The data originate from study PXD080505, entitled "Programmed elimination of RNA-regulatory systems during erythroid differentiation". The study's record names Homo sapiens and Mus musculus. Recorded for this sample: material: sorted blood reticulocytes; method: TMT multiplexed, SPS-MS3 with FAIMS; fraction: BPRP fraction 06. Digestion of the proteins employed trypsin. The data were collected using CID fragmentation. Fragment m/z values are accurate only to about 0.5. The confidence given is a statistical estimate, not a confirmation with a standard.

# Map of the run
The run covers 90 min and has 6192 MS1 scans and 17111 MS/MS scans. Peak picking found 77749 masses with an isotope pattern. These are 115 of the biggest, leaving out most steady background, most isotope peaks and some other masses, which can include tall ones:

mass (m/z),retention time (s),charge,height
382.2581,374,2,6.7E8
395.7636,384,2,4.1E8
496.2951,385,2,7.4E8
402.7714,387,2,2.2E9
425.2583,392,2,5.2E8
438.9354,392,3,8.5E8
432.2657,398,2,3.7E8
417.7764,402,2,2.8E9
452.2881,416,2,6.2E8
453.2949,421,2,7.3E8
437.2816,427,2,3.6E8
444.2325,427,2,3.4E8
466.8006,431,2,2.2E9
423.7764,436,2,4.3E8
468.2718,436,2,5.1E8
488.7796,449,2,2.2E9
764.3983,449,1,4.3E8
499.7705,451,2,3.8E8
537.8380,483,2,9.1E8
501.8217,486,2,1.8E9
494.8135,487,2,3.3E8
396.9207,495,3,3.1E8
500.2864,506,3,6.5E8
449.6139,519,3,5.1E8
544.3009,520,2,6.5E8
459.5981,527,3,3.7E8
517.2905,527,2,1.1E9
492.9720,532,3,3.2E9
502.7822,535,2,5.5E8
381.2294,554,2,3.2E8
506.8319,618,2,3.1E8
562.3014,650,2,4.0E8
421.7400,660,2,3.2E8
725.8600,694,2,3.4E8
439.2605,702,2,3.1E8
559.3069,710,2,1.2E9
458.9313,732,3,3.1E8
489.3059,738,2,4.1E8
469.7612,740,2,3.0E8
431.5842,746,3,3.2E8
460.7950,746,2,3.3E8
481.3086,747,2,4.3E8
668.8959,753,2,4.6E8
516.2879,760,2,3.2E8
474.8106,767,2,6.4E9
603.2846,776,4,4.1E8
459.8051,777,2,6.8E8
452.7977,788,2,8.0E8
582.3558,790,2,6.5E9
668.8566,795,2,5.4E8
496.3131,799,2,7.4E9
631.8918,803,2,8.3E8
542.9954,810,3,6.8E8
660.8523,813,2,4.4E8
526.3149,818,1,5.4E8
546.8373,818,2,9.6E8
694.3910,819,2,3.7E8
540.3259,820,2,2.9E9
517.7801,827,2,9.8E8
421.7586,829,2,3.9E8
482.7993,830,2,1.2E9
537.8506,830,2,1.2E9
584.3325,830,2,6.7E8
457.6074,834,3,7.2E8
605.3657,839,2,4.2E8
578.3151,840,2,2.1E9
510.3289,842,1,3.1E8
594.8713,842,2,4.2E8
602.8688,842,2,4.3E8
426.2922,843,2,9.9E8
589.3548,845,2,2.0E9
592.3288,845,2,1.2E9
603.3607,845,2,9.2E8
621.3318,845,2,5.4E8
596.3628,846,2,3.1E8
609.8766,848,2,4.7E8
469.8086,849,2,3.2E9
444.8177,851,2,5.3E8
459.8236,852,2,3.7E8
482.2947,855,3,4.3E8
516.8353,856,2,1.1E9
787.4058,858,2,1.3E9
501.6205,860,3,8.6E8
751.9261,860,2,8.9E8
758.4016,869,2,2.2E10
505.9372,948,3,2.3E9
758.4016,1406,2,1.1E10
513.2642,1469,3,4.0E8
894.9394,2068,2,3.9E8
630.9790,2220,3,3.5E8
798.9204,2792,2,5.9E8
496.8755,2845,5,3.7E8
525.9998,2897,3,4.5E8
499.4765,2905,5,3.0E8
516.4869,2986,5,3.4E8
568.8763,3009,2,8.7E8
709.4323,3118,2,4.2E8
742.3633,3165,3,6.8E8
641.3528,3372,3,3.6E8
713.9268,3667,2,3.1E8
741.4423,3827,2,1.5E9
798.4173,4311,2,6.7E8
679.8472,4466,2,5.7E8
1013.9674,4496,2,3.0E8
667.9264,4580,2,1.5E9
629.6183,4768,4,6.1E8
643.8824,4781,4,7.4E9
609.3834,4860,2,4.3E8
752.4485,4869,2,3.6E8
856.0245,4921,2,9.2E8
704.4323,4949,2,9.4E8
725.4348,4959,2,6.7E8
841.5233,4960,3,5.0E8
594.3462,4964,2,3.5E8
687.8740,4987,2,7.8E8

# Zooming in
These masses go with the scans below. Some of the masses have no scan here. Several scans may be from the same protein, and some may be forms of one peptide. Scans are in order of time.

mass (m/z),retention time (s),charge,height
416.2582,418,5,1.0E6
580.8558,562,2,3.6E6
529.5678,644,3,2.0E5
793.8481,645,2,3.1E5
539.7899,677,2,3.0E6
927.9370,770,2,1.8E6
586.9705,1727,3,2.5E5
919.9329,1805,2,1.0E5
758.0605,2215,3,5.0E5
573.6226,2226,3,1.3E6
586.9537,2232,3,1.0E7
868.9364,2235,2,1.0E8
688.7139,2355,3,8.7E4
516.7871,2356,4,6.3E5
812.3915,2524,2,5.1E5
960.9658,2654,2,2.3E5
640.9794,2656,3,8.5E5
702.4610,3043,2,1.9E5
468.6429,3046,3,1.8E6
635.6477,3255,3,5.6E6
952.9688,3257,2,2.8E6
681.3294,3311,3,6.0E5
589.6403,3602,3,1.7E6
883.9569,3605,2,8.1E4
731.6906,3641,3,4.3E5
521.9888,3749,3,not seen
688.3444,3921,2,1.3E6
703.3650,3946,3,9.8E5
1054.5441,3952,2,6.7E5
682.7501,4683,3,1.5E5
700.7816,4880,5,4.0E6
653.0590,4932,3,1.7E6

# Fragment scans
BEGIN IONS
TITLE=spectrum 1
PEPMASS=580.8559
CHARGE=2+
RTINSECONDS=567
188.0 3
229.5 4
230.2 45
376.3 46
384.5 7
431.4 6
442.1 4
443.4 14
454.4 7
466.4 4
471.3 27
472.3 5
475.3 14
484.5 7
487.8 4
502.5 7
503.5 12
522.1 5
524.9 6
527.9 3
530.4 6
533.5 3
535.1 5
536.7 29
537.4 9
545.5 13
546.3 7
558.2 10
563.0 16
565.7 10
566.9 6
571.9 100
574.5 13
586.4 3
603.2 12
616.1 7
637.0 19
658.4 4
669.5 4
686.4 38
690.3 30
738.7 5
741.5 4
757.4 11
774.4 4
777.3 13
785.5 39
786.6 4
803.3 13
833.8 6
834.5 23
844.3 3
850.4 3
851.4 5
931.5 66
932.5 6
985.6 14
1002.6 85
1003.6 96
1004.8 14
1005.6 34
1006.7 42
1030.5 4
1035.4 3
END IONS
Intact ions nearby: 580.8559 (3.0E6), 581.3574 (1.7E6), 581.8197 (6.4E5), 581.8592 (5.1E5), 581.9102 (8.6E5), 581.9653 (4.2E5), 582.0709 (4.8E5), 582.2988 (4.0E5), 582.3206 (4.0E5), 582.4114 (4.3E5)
Hits: {"[TMT6plex]-PGSSQVK[TMT6plex]": "99%"}
Matched peaks:
- y1, 376.3
- a3, 443.4
- b3, 471.3
- b3 13C, 472.3
- y2, 475.3
- b4, 558.2
- prec-H2O²⁺, 571.9
- y3-NH3, 586.4
- y3, 603.2
- a5, 658.4
- b5, 686.4
- y4, 690.3
- a6, 757.4
- y5, 777.3
- b6, 785.5
- b6 13C, 786.6
- y6, 834.5

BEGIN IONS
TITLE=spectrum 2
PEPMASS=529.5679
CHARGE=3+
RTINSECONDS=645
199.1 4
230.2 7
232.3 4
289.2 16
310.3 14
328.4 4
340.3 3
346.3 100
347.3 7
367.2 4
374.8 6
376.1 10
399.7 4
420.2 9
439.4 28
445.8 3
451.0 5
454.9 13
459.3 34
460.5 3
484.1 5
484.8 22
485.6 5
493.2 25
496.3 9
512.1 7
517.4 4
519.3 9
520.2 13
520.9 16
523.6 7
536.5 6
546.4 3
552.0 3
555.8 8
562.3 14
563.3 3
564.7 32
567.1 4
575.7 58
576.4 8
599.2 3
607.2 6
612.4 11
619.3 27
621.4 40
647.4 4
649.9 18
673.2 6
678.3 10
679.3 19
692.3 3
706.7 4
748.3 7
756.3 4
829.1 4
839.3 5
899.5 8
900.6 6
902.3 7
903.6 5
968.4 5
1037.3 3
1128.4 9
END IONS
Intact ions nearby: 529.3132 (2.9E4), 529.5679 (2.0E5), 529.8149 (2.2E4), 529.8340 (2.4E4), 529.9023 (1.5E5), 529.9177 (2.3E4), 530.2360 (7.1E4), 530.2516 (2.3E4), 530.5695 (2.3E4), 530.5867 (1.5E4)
Hits: {"[TMT6plex]-NGYDC[Carbamidomethyl]EC[Carbamidomethyl]LGGGR": "99%"}
Matched peaks:
- y5²⁺, 230.2
- y2, 232.3
- y3, 289.2
- y6²⁺, 310.3
- y4, 346.3
- y7²⁺, 374.8
- b5²⁺, 420.2
- y8²⁺, 454.9
- y5, 459.3
- y5 13C, 460.5
- b6²⁺, 484.8
- b7-H2O²⁺, 555.8
- b7²⁺, 564.7
- b8-H2O²⁺, 612.4
- y6, 619.3
- b8²⁺, 621.4
- b9²⁺, 649.9
- b10²⁺, 678.3
- b4, 679.3
- y7, 748.3
- b5, 839.3
- b6, 968.4
- b7, 1128.4

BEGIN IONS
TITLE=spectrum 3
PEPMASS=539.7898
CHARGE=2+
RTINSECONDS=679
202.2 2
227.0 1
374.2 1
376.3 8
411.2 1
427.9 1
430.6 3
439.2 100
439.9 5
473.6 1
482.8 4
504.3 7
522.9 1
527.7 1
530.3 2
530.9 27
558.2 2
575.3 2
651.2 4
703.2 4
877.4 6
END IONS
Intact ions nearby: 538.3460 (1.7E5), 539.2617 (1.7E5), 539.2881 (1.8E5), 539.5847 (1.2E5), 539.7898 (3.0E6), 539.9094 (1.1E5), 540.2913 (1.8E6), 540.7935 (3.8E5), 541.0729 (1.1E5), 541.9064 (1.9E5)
Hits: {"NSPEFQK[TMT6plex]": "99%"}
Matched peaks:
- y1, 376.3
- y5²⁺, 439.2
- y6²⁺, 482.8
- y2, 504.3
- prec-H2O²⁺, 530.9
- b5-NH3, 558.2
- y3, 651.2
- b6, 703.2
- y5, 877.4

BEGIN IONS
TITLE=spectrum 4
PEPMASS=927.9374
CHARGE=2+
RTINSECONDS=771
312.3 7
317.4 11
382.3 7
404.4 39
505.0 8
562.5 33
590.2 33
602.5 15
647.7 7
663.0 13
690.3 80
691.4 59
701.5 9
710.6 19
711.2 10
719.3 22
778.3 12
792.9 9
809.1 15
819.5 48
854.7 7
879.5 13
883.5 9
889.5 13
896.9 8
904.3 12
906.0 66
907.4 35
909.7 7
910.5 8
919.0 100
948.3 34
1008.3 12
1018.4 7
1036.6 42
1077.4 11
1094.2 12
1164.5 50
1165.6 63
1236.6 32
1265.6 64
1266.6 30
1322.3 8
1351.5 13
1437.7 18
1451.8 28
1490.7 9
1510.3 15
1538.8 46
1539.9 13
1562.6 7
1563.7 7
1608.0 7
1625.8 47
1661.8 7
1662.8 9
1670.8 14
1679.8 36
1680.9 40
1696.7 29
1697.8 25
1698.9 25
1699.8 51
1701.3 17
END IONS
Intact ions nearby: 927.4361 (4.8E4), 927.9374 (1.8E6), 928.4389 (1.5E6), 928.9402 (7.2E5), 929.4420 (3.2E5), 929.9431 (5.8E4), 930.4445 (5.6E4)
Hits: {"[TMT6plex]-SSWTSEEEANSAATR": "99%"}
Matched peaks:
- b1, 317.4
- b2, 404.4
- a3, 562.5
- b3, 590.2
- y7, 690.3
- b5, 778.3
- y8, 819.5
- a6, 879.5
- b6-H2O, 889.5
- b6, 907.4
- prec-H2O²⁺, 919.0
- y9, 948.3
- b7-H2O, 1018.4
- b7, 1036.6
- y10, 1077.4
- y11, 1164.5
- b8, 1165.6
- b9, 1236.6
- y12, 1265.6
- y12 13C, 1266.6
- b11, 1437.7
- y13, 1451.8
- b12-H2O, 1490.7
- y14, 1538.8
- y14 13C, 1539.9
- b13-NH3, 1562.6
- b13-NH3 13C, 1563.7
- b14-H2O, 1662.8
- b14, 1680.9

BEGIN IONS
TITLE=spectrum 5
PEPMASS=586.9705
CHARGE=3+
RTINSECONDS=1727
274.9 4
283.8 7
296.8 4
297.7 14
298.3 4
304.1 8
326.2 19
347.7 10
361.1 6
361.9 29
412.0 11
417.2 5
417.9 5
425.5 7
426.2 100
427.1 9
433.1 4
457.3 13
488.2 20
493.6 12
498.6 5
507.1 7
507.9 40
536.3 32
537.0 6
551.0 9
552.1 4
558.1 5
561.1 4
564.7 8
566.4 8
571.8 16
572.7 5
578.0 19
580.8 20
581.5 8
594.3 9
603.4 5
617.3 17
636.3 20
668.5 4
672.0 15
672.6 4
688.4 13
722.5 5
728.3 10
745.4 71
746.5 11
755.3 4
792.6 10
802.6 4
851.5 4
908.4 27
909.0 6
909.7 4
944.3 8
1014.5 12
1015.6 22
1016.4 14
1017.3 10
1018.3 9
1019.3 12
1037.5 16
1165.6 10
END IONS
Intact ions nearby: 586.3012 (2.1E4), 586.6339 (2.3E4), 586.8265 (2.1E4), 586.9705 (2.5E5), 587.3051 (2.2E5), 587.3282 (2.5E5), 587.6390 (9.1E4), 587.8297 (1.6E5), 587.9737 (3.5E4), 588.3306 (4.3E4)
Hits: {"[TMT6plex]-IGGHGAEYGAEALER": "95%"}
Matched peaks:
- b4²⁺, 297.7
- y2, 304.1
- b5²⁺, 326.2
- b6²⁺, 361.9
- b7²⁺, 426.2
- b3, 457.3
- y4, 488.2
- b8²⁺, 507.9
- b9²⁺, 536.3
- a4, 566.4
- b10²⁺, 571.8
- b4, 594.3
- y5, 617.3
- b11²⁺, 636.3
- b12²⁺, 672.0
- y6, 688.4
- b6, 722.5
- b13²⁺ or y7-NH3, 728.3
- y7, 745.4
- y7 13C, 746.5
- b7, 851.5
- y8, 908.4
- b8, 1014.5
- y9, 1037.5
- y11, 1165.6

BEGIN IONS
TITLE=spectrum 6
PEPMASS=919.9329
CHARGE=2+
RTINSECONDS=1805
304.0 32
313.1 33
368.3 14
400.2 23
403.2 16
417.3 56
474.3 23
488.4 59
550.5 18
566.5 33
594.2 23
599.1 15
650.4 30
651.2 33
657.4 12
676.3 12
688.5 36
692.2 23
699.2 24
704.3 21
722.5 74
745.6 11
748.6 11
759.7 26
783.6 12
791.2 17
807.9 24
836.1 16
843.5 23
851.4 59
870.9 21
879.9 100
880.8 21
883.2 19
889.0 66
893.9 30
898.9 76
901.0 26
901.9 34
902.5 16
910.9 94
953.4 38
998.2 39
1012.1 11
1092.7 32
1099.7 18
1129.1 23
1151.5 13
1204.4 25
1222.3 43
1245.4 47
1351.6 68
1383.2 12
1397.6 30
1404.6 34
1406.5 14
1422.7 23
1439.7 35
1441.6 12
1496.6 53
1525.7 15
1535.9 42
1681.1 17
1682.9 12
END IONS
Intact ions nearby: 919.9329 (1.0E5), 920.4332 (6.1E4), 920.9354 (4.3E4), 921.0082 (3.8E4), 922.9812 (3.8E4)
Against scan 5, the neutral mass is about 79.96 Da heavier. Shared peaks include scan 5's b4, b6, b7, y2, y4, y6 and y7. Shifted by that mass, divided by the ion's charge: scan 5's b11²⁺ to 676.3, y11 to 1245.4.
Hits: {"[TMT6plex]-IGGHGAEY[Phospho]GAEALER": "98%"}
Matched peaks:
- y2, 304.0
- b2 or y3-NH3, 400.2
- y3, 417.3
- y4, 488.4
- b4, 594.2
- b5, 651.2
- b11²⁺, 676.3
- y6, 688.5
- y12²⁺, 692.2
- b6-H2O, 704.3
- b6, 722.5
- y7, 745.6
- b7, 851.4
- prec-H2O²⁺, 910.9
- b9, 1151.5
- b10-H2O, 1204.4
- b10, 1222.3
- y11, 1245.4
- b11, 1351.6
- b12-H2O, 1404.6
- b12, 1422.7
- y13, 1439.7
- y14, 1496.6
- b13, 1535.9

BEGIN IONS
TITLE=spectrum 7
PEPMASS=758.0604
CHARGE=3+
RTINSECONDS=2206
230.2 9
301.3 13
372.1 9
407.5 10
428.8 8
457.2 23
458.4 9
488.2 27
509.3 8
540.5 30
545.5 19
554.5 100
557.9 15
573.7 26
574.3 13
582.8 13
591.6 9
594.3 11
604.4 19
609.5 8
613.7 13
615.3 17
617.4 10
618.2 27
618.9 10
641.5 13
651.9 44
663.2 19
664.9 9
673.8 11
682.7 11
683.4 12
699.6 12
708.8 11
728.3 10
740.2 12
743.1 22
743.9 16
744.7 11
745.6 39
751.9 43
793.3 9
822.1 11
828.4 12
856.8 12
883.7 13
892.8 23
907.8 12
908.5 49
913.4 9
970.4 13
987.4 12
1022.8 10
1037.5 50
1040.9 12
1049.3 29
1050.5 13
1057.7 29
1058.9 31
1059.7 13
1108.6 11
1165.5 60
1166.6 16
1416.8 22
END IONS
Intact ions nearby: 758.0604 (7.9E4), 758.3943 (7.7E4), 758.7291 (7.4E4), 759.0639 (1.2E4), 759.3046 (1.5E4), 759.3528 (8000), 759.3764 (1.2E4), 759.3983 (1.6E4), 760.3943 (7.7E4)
Relative to scan 5, the neutral mass is about 513.27 Da heavier. The peaks in common include scan 5's y4, y5, y7, y8, y9 and y11. Moved by the same mass, divided by the ion's charge: that scan's b3 to 970.4 (b8 here), b5²⁺ to 582.8 (b10²⁺ here), b9²⁺ to 793.3 (b14²⁺ here), b11²⁺ to 892.8 (b16²⁺ here).
Hits: {"AAWGK[TMT6plex]IGGHGAEYGAEALER": "99%"}
Matched peaks:
- a3, 301.3
- b6²⁺, 428.8
- b7²⁺, 457.2
- y4, 488.2
- b9²⁺ or y10²⁺, 554.5
- b10²⁺, 582.8
- b11-H2O²⁺, 609.5
- y5, 617.4
- y12²⁺, 651.9
- b12²⁺, 683.4
- y14²⁺, 708.8
- y7, 745.6
- prec-H2O³⁺, 751.9
- b14²⁺, 793.3
- b15²⁺ or a6, 828.4
- b16²⁺, 892.8
- y8, 908.5
- b7, 913.4
- b8, 970.4
- y9, 1037.5
- y10, 1108.6
- y11, 1165.5
- y11 13C, 1166.6
- y14, 1416.8

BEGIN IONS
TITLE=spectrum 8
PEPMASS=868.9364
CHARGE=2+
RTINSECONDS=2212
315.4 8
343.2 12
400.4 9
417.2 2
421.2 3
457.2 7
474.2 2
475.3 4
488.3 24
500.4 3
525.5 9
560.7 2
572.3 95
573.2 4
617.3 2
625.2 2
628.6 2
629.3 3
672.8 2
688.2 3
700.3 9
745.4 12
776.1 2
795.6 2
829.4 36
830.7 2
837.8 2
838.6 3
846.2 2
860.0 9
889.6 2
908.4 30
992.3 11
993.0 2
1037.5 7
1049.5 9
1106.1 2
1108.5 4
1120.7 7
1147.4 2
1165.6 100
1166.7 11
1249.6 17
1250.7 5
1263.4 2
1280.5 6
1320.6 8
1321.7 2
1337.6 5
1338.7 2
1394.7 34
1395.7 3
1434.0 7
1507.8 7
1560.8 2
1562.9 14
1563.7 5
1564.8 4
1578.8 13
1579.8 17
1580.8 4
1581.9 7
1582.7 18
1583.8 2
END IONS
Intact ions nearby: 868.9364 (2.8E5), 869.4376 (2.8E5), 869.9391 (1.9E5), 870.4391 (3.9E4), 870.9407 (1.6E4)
Hits: {"[TMT6plex]-IGGDGAEYGAEALER": "99%"}
Matched peaks:
- a1, 315.4
- b1, 343.2
- b2, 400.4
- y3, 417.2
- b3, 457.2
- y4, 488.3
- b4, 572.3
- b4 13C, 573.2
- y5, 617.3
- b5, 629.3
- y6, 688.2
- b6, 700.3
- y7, 745.4
- b7, 829.4
- prec-H2O²⁺, 860.0
- y8, 908.4
- b8, 992.3
- y9, 1037.5
- b9, 1049.5
- y10, 1108.5
- b10, 1120.7
- y11, 1165.6
- y11 13C, 1166.7
- b11, 1249.6
- b11 13C, 1250.7
- y12, 1280.5
- y13, 1337.6
- y13 13C, 1338.7
- y14, 1394.7
- y14 13C, 1395.7
- b14, 1562.9
- b14 13C, 1563.7

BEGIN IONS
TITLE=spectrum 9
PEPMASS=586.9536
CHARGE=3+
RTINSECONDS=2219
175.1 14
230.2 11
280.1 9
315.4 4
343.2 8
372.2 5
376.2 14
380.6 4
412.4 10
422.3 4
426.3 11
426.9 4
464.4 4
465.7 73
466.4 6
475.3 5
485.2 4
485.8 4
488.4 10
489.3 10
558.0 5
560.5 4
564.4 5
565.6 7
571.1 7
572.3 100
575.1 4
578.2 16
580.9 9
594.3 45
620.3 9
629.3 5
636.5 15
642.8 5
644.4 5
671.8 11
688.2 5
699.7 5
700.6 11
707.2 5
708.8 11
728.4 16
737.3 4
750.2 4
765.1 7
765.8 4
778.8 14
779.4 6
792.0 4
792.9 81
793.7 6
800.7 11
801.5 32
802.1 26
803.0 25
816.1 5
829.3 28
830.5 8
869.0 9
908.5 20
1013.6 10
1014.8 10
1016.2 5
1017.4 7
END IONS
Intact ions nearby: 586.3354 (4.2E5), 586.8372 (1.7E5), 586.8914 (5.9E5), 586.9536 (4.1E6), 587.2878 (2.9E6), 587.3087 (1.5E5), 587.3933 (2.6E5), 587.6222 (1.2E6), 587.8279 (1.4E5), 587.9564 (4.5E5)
Hits: no confident match

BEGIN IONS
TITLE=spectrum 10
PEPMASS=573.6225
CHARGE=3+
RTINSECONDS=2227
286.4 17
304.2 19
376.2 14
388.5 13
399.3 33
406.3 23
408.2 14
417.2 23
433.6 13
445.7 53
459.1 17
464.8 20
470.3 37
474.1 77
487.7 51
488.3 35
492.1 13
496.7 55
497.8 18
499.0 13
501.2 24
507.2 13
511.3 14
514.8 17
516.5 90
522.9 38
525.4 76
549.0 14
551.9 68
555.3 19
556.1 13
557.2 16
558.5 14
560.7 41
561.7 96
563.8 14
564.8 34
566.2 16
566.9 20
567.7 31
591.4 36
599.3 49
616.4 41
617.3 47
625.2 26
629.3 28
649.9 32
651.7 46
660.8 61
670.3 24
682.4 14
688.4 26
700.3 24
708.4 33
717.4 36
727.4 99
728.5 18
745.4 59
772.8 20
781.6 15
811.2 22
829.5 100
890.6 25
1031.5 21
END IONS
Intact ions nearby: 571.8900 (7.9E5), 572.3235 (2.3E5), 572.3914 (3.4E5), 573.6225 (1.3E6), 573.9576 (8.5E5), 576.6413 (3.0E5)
Hits: unassigned

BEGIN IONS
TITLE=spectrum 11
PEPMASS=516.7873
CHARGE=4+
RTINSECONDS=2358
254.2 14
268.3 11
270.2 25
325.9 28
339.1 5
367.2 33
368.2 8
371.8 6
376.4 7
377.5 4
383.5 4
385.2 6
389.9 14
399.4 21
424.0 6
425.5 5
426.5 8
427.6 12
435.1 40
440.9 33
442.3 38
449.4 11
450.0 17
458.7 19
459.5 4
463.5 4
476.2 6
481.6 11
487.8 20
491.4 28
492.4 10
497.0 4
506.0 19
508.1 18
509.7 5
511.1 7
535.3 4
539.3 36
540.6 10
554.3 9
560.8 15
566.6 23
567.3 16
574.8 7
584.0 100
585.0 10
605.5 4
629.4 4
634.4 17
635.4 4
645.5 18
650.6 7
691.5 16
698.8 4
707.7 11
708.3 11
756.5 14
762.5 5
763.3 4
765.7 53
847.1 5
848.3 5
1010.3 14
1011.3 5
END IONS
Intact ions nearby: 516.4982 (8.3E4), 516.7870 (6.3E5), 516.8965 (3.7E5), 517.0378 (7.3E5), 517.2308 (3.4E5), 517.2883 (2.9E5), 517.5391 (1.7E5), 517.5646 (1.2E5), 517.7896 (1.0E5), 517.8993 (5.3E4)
Hits: {"[TMT6plex]-HPADFTPAVHASLDK[TMT6plex]": "99%"}
Matched peaks:
- b3²⁺, 268.3
- b4²⁺, 325.9
- b1, 367.2
- b1 13C, 368.2
- y1, 376.4
- y9³⁺, 389.9
- b5²⁺, 399.4
- b10³⁺, 435.1
- b6²⁺, 450.0
- b12³⁺, 487.8
- y2, 491.4
- y2 13C, 492.4
- y9²⁺, 584.0
- y10²⁺, 634.4
- b4, 650.6
- y4, 691.5
- y11²⁺, 708.3
- y5, 762.5
- y12²⁺, 765.7

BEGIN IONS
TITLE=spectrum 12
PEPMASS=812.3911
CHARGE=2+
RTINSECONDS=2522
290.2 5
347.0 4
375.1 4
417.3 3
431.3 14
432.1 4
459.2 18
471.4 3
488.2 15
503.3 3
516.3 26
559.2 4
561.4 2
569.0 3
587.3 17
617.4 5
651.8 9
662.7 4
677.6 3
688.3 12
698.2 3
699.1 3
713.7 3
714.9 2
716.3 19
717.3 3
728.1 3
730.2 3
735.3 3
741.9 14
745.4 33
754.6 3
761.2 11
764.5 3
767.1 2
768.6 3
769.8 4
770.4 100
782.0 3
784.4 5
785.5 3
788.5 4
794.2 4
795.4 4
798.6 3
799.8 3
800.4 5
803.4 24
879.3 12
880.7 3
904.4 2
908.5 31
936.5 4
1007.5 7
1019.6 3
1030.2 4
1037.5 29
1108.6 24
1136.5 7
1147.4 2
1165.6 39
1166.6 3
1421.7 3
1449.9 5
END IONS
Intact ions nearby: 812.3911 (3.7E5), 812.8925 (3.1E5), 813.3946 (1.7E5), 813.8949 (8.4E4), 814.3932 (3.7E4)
Against scan 8, this peptide measures about 113.09 Da lighter. Recurring here: scan 8's y4, y5, y6, y7, y8, y9, y10 and y11. Moved by the same mass: that scan's b4 to 459.2 (b3 here), b5 to 516.3 (b4 here), b6 to 587.3 (b5 here), b7 to 716.3 (b6 here), b8 to 879.3 (b7 here).
Hits: {"[TMT6plex]-GGDGAEYGAEALER": "99%"}
Matched peaks:
- y3, 417.3
- a3, 431.3
- b3, 459.2
- y4, 488.2
- b4, 516.3
- a5, 559.2
- b5, 587.3
- y5, 617.4
- y6, 688.3
- b6, 716.3
- b6 13C, 717.3
- y7, 745.4
- prec-H2O²⁺, 803.4
- b7, 879.3
- y8, 908.5
- b8, 936.5
- b9, 1007.5
- y9-H2O, 1019.6
- y9, 1037.5
- y10, 1108.6
- b10, 1136.5
- y11, 1165.6
- y11 13C, 1166.6
- a13, 1421.7

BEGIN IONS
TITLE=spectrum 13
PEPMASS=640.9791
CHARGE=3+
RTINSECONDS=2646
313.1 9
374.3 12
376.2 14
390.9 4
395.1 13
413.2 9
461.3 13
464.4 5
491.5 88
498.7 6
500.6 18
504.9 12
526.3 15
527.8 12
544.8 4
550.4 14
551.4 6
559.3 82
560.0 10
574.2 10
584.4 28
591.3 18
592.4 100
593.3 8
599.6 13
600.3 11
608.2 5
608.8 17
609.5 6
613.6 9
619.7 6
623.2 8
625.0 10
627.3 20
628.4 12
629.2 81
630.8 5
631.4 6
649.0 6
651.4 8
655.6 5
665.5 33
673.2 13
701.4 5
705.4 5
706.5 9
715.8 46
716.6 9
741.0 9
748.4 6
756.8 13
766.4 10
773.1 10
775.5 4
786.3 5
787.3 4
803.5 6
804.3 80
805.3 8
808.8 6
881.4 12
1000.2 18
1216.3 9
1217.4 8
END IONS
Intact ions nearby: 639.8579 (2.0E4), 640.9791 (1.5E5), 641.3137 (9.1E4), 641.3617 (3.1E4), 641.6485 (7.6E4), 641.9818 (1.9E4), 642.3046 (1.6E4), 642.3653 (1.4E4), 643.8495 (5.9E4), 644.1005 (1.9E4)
Hits: {"QDM[Oxidation]PNAMPVSELTDK[TMT6plex]": "99%"}
Matched peaks:
- y1, 376.2
- b3, 390.9
- y6²⁺, 461.3
- y2, 491.5
- b9²⁺, 500.6
- y8-H2O²⁺, 550.4
- y8²⁺, 559.3
- a5 or y3-H2O, 574.2
- y3, 592.4
- y3 13C, 593.3
- b11²⁺, 608.8
- y9²⁺, 625.0
- y10-H2O²⁺, 651.4
- b12²⁺, 665.5
- b6, 673.2
- y4, 705.4
- b13²⁺, 715.8
- y12²⁺, 766.4
- b7-H2O, 786.3
- b7, 804.3
- b7 13C, 805.3
- b9, 1000.2
- b11, 1216.3
- b11 13C, 1217.4

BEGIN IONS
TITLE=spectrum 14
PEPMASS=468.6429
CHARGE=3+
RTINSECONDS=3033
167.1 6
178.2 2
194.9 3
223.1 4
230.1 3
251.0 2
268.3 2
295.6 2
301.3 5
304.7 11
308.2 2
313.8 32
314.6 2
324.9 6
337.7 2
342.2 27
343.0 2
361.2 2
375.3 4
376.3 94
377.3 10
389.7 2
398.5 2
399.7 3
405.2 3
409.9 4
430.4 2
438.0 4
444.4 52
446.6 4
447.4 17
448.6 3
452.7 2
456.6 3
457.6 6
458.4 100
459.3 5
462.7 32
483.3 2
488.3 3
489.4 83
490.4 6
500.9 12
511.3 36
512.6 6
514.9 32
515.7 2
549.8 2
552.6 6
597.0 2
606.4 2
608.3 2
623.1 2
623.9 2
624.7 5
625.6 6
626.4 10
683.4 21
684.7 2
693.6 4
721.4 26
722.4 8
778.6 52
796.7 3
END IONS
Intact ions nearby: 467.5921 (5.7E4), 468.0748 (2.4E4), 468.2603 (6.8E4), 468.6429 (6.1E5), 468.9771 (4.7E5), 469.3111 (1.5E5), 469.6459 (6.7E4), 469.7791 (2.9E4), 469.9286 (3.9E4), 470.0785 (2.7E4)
Hits: {"[TMT6plex]-APLPLGHIK[TMT6plex]": "99%"}
Matched peaks:
- b1, 301.3
- b4²⁺, 304.7
- y3²⁺, 313.8
- y4²⁺, 342.2
- b5²⁺, 361.2
- y1, 376.3
- y1 13C, 377.3
- y6²⁺, 447.4
- b7²⁺, 458.4
- prec-H2O³⁺, 462.7
- y2, 489.4
- y2 13C, 490.4
- b3, 511.3
- b8²⁺, 514.9
- y8²⁺, 552.6
- y3, 626.4
- y4, 683.4
- b5, 721.4
- b5 13C, 722.4
- b6, 778.6
- y5, 796.7

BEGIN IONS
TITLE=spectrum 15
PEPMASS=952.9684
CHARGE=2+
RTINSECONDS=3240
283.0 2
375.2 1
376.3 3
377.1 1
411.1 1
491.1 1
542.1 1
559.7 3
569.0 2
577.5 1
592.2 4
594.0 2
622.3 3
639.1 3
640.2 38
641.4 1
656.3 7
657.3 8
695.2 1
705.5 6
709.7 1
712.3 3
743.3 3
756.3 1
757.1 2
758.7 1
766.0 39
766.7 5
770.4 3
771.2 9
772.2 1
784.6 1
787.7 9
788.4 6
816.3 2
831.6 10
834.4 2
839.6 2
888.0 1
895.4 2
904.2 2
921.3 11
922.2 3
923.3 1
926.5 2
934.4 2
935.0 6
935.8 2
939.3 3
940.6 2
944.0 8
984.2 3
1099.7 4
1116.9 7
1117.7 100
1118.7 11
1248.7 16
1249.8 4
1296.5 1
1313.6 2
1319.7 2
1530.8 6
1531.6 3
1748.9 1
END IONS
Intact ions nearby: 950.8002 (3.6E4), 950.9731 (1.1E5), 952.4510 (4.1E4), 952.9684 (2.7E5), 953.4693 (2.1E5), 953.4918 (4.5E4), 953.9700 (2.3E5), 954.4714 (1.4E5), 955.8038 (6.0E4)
Against scan 13, this peptide measures about 15.99 Da lighter. The peaks in common include that scan's y1, y3, y4, y8²⁺ and y12²⁺. Moved by the same mass: that scan's b6 to 657.3, b7 to 788.4.
Hits: {"QDMPNAMPVSELTDK[TMT6plex]": "99%"}
Matched peaks:
- y1, 376.3
- y8²⁺, 559.7
- y3, 592.2
- b6-H2O, 639.1
- b6-NH3, 640.2
- b6-NH3 13C, 641.4
- b6, 657.3
- y4, 705.5
- y12-H2O²⁺, 757.1
- y12²⁺, 766.0
- b7-H2O, 770.4
- b7-NH3, 771.2
- b7-NH3 13C, 772.2
- b7, 788.4
- y13²⁺, 831.6
- y6, 921.3
- y6 13C, 922.2
- prec-H2O²⁺, 944.0
- y8-H2O, 1099.7
- y8, 1117.7
- y8 13C, 1118.7
- y9, 1248.7
- y9 13C, 1249.8
- b12, 1313.6
- y10, 1319.7
- y12, 1530.8

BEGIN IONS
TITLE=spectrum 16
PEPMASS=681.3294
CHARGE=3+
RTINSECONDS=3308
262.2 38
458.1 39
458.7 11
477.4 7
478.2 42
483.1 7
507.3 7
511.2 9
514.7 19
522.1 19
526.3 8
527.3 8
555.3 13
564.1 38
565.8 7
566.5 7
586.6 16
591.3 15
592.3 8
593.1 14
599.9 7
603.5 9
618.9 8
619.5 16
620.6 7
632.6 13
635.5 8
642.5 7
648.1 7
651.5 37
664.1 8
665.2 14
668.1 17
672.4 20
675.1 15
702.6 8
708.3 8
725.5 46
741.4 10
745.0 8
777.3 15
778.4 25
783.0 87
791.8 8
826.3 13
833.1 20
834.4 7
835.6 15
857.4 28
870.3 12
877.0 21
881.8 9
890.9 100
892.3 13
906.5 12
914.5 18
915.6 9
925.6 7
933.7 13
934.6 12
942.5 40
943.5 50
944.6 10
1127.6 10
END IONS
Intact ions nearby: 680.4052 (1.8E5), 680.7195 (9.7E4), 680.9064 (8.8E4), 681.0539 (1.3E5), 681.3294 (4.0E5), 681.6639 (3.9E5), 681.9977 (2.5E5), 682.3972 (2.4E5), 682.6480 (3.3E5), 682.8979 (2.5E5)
Hits: {"[TMT6plex]-VLLGEEEALEDDSESR + a sodium ion in place of a proton (+21.982 Da) (site open)": "90%"}
Matched peaks:
- y2, 262.2
- y4, 478.2
- y9²⁺, 511.2
- b3, 555.3
- y5, 593.1
- b9²⁺, 603.5
- y11²⁺, 651.5
- b10²⁺, 668.1
- y6, 708.3
- b11²⁺, 725.5
- b5, 741.4
- b12²⁺, 783.0
- y14-H2O²⁺, 791.8
- b13²⁺, 826.3
- y15²⁺, 857.4
- b14²⁺, 890.9
- b6, 892.3
- b15-H2O²⁺, 925.6

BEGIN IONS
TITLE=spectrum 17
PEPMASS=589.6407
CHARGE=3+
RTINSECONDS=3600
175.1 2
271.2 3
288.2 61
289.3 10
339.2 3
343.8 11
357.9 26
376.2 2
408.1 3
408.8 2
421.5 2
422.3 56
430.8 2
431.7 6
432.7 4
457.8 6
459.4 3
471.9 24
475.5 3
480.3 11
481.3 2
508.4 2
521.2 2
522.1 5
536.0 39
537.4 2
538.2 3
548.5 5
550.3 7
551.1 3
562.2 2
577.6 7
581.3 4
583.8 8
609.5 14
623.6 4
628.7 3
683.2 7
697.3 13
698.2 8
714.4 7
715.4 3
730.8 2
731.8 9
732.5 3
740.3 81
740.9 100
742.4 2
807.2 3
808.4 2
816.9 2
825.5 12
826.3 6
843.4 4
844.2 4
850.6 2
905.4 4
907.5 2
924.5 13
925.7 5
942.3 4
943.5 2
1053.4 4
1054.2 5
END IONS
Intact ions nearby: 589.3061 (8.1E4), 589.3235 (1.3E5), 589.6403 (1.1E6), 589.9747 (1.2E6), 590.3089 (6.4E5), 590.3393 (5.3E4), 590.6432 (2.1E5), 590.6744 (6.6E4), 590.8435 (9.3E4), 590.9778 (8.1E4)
Hits: {"[TMT6plex]-SYPHEVQFFDLR": "99%"}
Matched peaks:
- y1, 175.1
- y2-NH3, 271.2
- y2, 288.2
- b4²⁺, 357.9
- b5²⁺, 422.3
- b6²⁺, 471.9
- b2, 480.3
- b2 13C, 481.3
- b7²⁺, 536.0
- y4, 550.3
- y4 13C, 551.1
- b8²⁺, 609.5
- y5, 697.3
- b4, 714.4
- b4 13C, 715.4
- b10-H2O²⁺ or b10-NH3²⁺, 731.8
- b10²⁺, 740.3
- y6, 825.5
- y6 13C, 826.3
- b5, 843.4
- y7-NH3, 907.5
- y7, 924.5
- y7 13C, 925.7

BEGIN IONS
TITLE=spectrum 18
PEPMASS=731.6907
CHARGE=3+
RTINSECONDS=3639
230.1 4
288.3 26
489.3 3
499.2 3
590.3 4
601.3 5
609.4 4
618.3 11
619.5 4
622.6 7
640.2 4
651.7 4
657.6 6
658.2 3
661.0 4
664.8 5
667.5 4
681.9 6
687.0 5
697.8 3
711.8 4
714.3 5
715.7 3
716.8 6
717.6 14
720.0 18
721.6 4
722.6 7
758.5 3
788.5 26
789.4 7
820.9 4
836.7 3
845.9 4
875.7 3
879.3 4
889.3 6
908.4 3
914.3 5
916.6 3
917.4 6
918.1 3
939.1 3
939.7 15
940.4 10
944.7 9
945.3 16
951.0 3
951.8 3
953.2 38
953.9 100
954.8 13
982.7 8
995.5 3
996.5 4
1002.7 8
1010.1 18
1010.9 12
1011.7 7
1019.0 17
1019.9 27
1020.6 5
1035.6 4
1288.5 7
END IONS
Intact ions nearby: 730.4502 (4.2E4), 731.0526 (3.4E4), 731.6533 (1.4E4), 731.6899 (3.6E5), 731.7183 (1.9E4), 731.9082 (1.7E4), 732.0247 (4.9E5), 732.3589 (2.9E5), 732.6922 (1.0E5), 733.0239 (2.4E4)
Hits: {"[TMT6plex]-MQEVYNFNAINNSEIR plus a sodium ion in place of a proton (+21.982 Da), site not determined": "35%", "other": "65%"}
Matched peaks:
- y2, 288.3
- b2, 489.3
- b3, 618.3
- y11²⁺, 657.6
- b4, 717.6
- y13²⁺, 788.5
- b14-H2O²⁺, 944.7
- b14²⁺, 953.9
- b15²⁺, 1010.1

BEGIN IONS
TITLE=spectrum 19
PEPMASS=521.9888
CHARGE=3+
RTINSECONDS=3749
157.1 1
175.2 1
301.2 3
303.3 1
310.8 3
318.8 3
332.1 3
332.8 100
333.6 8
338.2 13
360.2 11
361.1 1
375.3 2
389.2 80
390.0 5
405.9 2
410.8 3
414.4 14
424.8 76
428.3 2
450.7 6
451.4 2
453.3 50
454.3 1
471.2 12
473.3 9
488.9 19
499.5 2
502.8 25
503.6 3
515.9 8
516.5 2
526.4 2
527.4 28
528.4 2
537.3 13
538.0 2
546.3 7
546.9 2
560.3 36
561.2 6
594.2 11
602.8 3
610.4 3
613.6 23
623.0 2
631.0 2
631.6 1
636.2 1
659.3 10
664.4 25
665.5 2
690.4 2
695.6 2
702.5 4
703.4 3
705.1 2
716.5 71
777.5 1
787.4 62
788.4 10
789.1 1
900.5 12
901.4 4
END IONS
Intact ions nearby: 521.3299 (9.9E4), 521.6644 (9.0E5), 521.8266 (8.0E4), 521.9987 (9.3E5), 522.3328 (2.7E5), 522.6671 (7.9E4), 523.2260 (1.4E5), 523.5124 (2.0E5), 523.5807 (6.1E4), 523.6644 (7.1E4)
Hits: {"[TMT6plex]-ALIHLAGVSLGQR": "99%"}
Matched peaks:
- b1, 301.2
- b4²⁺, 332.8
- y3, 360.2
- y3 13C, 361.1
- b5²⁺, 389.2
- b2, 414.4
- b6²⁺, 424.8
- y9²⁺, 450.7
- b7²⁺, 453.3
- y4, 473.3
- a3, 499.5
- b8²⁺, 502.8
- b3, 527.4
- b3 13C, 528.4
- b9-H2O²⁺, 537.3
- b9²⁺, 546.3
- y5, 560.3
- y5 13C, 561.2
- b10-H2O²⁺, 594.2
- b10²⁺, 602.8
- y6, 659.3
- b4, 664.4
- b4 13C, 665.5
- b12²⁺, 695.6
- y7, 716.5
- b5, 777.5
- y8, 787.4
- y8 13C, 788.4
- y9, 900.5
- y9 13C, 901.4

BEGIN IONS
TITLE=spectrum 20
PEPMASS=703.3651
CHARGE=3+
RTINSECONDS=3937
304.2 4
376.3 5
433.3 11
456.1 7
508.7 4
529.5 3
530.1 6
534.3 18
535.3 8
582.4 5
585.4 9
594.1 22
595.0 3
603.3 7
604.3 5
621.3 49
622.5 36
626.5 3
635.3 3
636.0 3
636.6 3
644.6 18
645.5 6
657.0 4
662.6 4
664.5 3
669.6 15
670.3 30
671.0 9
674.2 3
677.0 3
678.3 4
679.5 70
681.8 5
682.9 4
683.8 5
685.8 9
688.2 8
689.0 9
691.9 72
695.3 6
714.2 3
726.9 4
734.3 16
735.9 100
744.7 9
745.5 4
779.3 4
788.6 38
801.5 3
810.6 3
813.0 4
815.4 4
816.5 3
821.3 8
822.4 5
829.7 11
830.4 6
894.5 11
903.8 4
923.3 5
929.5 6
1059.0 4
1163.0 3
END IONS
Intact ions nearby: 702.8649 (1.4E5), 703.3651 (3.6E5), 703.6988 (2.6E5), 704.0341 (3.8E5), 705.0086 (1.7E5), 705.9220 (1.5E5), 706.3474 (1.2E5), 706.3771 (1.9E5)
Hits: {"[TMT6plex]-LEELTLEETSISTEER": "90%"}
Matched peaks:
- y2, 304.2
- y3, 433.3
- y4, 534.3
- y4 13C, 535.3
- b8²⁺, 594.1
- y5-H2O, 603.3
- y5, 621.3
- b9²⁺, 644.6
- y12-H2O²⁺, 689.0
- y6, 734.3
- b11²⁺, 744.7
- b5, 815.4
- b5 13C, 816.5
- y7, 821.3
- y7 13C, 822.4
- b13-H2O²⁺, 829.7

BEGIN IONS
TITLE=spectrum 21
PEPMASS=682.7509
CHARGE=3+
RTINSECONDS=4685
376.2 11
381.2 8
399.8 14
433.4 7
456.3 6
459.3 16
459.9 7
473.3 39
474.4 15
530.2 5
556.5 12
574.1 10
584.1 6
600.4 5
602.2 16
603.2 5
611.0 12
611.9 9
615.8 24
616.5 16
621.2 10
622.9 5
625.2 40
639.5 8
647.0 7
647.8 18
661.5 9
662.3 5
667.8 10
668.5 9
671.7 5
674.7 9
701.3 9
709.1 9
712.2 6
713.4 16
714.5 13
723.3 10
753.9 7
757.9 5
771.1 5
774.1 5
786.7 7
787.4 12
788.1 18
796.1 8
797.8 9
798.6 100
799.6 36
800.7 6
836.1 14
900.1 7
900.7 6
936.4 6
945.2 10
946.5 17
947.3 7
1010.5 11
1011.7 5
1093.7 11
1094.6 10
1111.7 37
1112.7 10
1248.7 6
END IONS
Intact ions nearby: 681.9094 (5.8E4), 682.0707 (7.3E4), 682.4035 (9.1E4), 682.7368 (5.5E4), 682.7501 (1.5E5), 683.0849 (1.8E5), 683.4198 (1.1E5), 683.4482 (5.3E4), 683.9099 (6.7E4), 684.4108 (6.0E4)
Hits: {"[TMT6plex]-LISGLPSLTHPVEPK[TMT6plex]": "99%"}
Matched peaks:
- y1, 376.2
- y5²⁺, 399.8
- y2, 473.3
- y2 13C, 474.4
- b9²⁺, 556.5
- b4, 600.4
- y3, 602.2
- y3 13C, 603.2
- b10-H2O²⁺, 615.8
- b10²⁺, 625.2
- y10²⁺, 667.8
- y4, 701.3
- b5, 713.4
- b12²⁺, 723.3
- y13²⁺, 796.1
- y5, 798.6
- y5 13C, 799.6
- b14²⁺, 836.1
- b8, 1010.5
- b8 13C, 1011.7
- b9, 1111.7
- b9 13C, 1112.7
- b10, 1248.7

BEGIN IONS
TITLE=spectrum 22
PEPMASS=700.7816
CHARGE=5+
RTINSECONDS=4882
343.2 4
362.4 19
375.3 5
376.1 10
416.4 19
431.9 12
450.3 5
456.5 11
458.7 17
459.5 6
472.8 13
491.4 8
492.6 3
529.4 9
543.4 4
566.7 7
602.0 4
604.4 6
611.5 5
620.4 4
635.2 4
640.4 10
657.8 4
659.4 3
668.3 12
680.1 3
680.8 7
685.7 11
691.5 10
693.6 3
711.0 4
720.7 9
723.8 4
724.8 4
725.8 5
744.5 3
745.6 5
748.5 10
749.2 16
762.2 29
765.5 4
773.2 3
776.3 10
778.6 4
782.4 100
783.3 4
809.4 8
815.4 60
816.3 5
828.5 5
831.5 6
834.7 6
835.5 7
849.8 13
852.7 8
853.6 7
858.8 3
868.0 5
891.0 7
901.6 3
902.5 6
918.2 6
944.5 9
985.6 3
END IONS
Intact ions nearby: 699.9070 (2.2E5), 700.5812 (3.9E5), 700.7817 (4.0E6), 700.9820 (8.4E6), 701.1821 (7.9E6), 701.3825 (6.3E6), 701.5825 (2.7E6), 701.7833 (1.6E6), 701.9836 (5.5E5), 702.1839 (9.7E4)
Against scan 11, this peptide measures about 1435.75 Da heavier. Recurring here: that scan's y1, y2, y4 and y5.
Hits: {"[TMT6plex]-LLSHC[Trioxidation]LLVTLASHHPADFTPAVHASLDK[TMT6plex]": "85%", "other": "15%"}
Matched peaks:
- b1, 343.2
- y1, 376.1
- b5²⁺, 416.4
- b2, 456.5
- b6²⁺, 472.8
- y2, 491.4
- b7²⁺, 529.4
- b3, 543.4
- y3, 604.4
- y4, 691.5
- y5-H2O, 744.5
- y19³⁺, 748.5
- y5, 762.2
- y20³⁺, 782.4
- y21³⁺, 815.4
- b5, 831.5
- y14²⁺, 849.8
- b6, 944.5

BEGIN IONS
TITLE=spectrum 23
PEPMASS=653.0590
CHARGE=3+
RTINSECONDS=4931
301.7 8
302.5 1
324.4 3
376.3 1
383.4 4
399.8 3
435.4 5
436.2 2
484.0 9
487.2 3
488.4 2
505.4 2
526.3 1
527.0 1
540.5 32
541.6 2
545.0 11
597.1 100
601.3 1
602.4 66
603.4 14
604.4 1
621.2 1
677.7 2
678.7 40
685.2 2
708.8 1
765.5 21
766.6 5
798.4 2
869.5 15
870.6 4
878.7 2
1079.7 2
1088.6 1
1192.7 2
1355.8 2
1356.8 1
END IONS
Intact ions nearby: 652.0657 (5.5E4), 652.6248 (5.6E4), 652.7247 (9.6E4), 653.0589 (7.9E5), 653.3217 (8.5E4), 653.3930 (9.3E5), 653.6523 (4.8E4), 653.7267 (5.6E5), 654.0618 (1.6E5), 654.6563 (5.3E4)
Hits: {"[TMT6plex]-C[Carbamidomethyl]PVVLAPLLYPEK[TMT6plex]": "99%"}
Matched peaks:
- y3²⁺, 301.7
- y4²⁺, 383.4
- b5²⁺, 399.8
- b6²⁺, 435.4
- b7²⁺, 484.0
- b2, 487.2
- y2, 505.4
- b8²⁺, 540.5
- y7²⁺, 545.0
- b9²⁺, 597.1
- y3, 602.4
- y3 13C, 603.4
- b10²⁺, 678.7
- y4, 765.5
- y4 13C, 766.6
- b5, 798.4
- b6, 869.5
- b6 13C, 870.6
- y5, 878.7
- b8, 1079.7
- b10, 1355.8
- b10 13C, 1356.8

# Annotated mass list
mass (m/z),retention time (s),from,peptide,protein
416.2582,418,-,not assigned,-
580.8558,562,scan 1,[TMT6plex]-PGSSQVK[TMT6plex],a variant or close relative of Hba
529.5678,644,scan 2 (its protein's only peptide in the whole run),[TMT6plex]-NGYDC[Carbamidomethyl]EC[Carbamidomethyl]LGGGR,Phpt1 (rests on one peptide)
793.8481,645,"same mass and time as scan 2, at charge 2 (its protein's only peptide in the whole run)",[TMT6plex]-NGYDC[Carbamidomethyl]EC[Carbamidomethyl]LGGGR,Phpt1 (rests on one peptide)
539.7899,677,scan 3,NSPEFQK[TMT6plex],Htt
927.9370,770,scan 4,[TMT6plex]-SSWTSEEEANSAATR,Htt
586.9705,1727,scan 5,[TMT6plex]-IGGHGAEYGAEALER,Hba (or a close relative)
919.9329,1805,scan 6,[TMT6plex]-IGGHGAEY[Phospho]GAEALER,Hba (or a close relative)
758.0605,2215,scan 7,AAWGK[TMT6plex]IGGHGAEYGAEALER,Hba (or a close relative)
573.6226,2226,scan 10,not assigned,-
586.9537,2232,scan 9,not assigned,-
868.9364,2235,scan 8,[TMT6plex]-IGGDGAEYGAEALER,a variant or close relative of Hba
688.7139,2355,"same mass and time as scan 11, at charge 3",[TMT6plex]-HPADFTPAVHASLDK[TMT6plex],Hba (or a close relative)
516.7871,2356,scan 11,[TMT6plex]-HPADFTPAVHASLDK[TMT6plex],Hba (or a close relative)
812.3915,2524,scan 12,[TMT6plex]-GGDGAEYGAEALER,a variant or close relative of Hba
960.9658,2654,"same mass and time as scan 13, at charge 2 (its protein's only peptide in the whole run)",QDM[Oxidation]PNAMPVSELTDK[TMT6plex],Arf5 (rests on one peptide)
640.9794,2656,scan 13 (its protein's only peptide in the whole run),QDM[Oxidation]PNAMPVSELTDK[TMT6plex],Arf5 (rests on one peptide)
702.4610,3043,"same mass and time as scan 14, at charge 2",[TMT6plex]-APLPLGHIK[TMT6plex],Lta4h
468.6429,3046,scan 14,[TMT6plex]-APLPLGHIK[TMT6plex],Lta4h
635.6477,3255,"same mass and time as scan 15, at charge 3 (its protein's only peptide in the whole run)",QDMPNAMPVSELTDK[TMT6plex],Arf5 (rests on one peptide)
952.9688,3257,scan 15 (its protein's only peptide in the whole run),QDMPNAMPVSELTDK[TMT6plex],Arf5 (rests on one peptide)
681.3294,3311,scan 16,"[TMT6plex]-VLLGEEEALEDDSESR plus a sodium ion in place of a proton (+21.982 Da), site not determined",Htt
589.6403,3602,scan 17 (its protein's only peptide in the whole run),[TMT6plex]-SYPHEVQFFDLR,Ric8a (rests on one peptide)
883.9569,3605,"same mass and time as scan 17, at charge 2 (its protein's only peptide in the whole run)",[TMT6plex]-SYPHEVQFFDLR,Ric8a (rests on one peptide)
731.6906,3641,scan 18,"[TMT6plex]-MQEVYNFNAINNSEIR and a sodium ion in place of a proton (+21.982 Da), position not fixed by the fragments (only a guess)","Lta4h, if the peptide is right"
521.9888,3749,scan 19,[TMT6plex]-ALIHLAGVSLGQR,Dnmt1
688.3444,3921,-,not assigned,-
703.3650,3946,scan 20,[TMT6plex]-LEELTLEETSISTEER,Naa25
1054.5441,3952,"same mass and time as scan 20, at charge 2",[TMT6plex]-LEELTLEETSISTEER,Naa25
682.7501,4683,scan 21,[TMT6plex]-LISGLPSLTHPVEPK[TMT6plex],Naa25
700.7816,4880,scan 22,[TMT6plex]-LLSHC[Trioxidation]LLVTLASHHPADFTPAVHASLDK[TMT6plex],Hba (or a close relative)
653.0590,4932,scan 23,[TMT6plex]-C[Carbamidomethyl]PVVLAPLLYPEK[TMT6plex],Cnot1

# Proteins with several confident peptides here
- Scans 1, 5, 6, 7, 8, 11, 12 and 22: 7 peptides of Hemoglobin subunit alpha (Hba, P01942) or of its close relatives.
- Scans 3, 4 and 16: 3 peptides of Huntingtin (Htt, P42859). These scans cover residues 96-102, 422-437 and 1087-1101 of its 3119 residues.
- Scans 20 and 21: 2 peptides of N-alpha-acetyltransferase 25, NatB auxiliary subunit (Naa25, Q8BWZ3). These scans cover residues 696-710 and 920-935 of its 972 residues.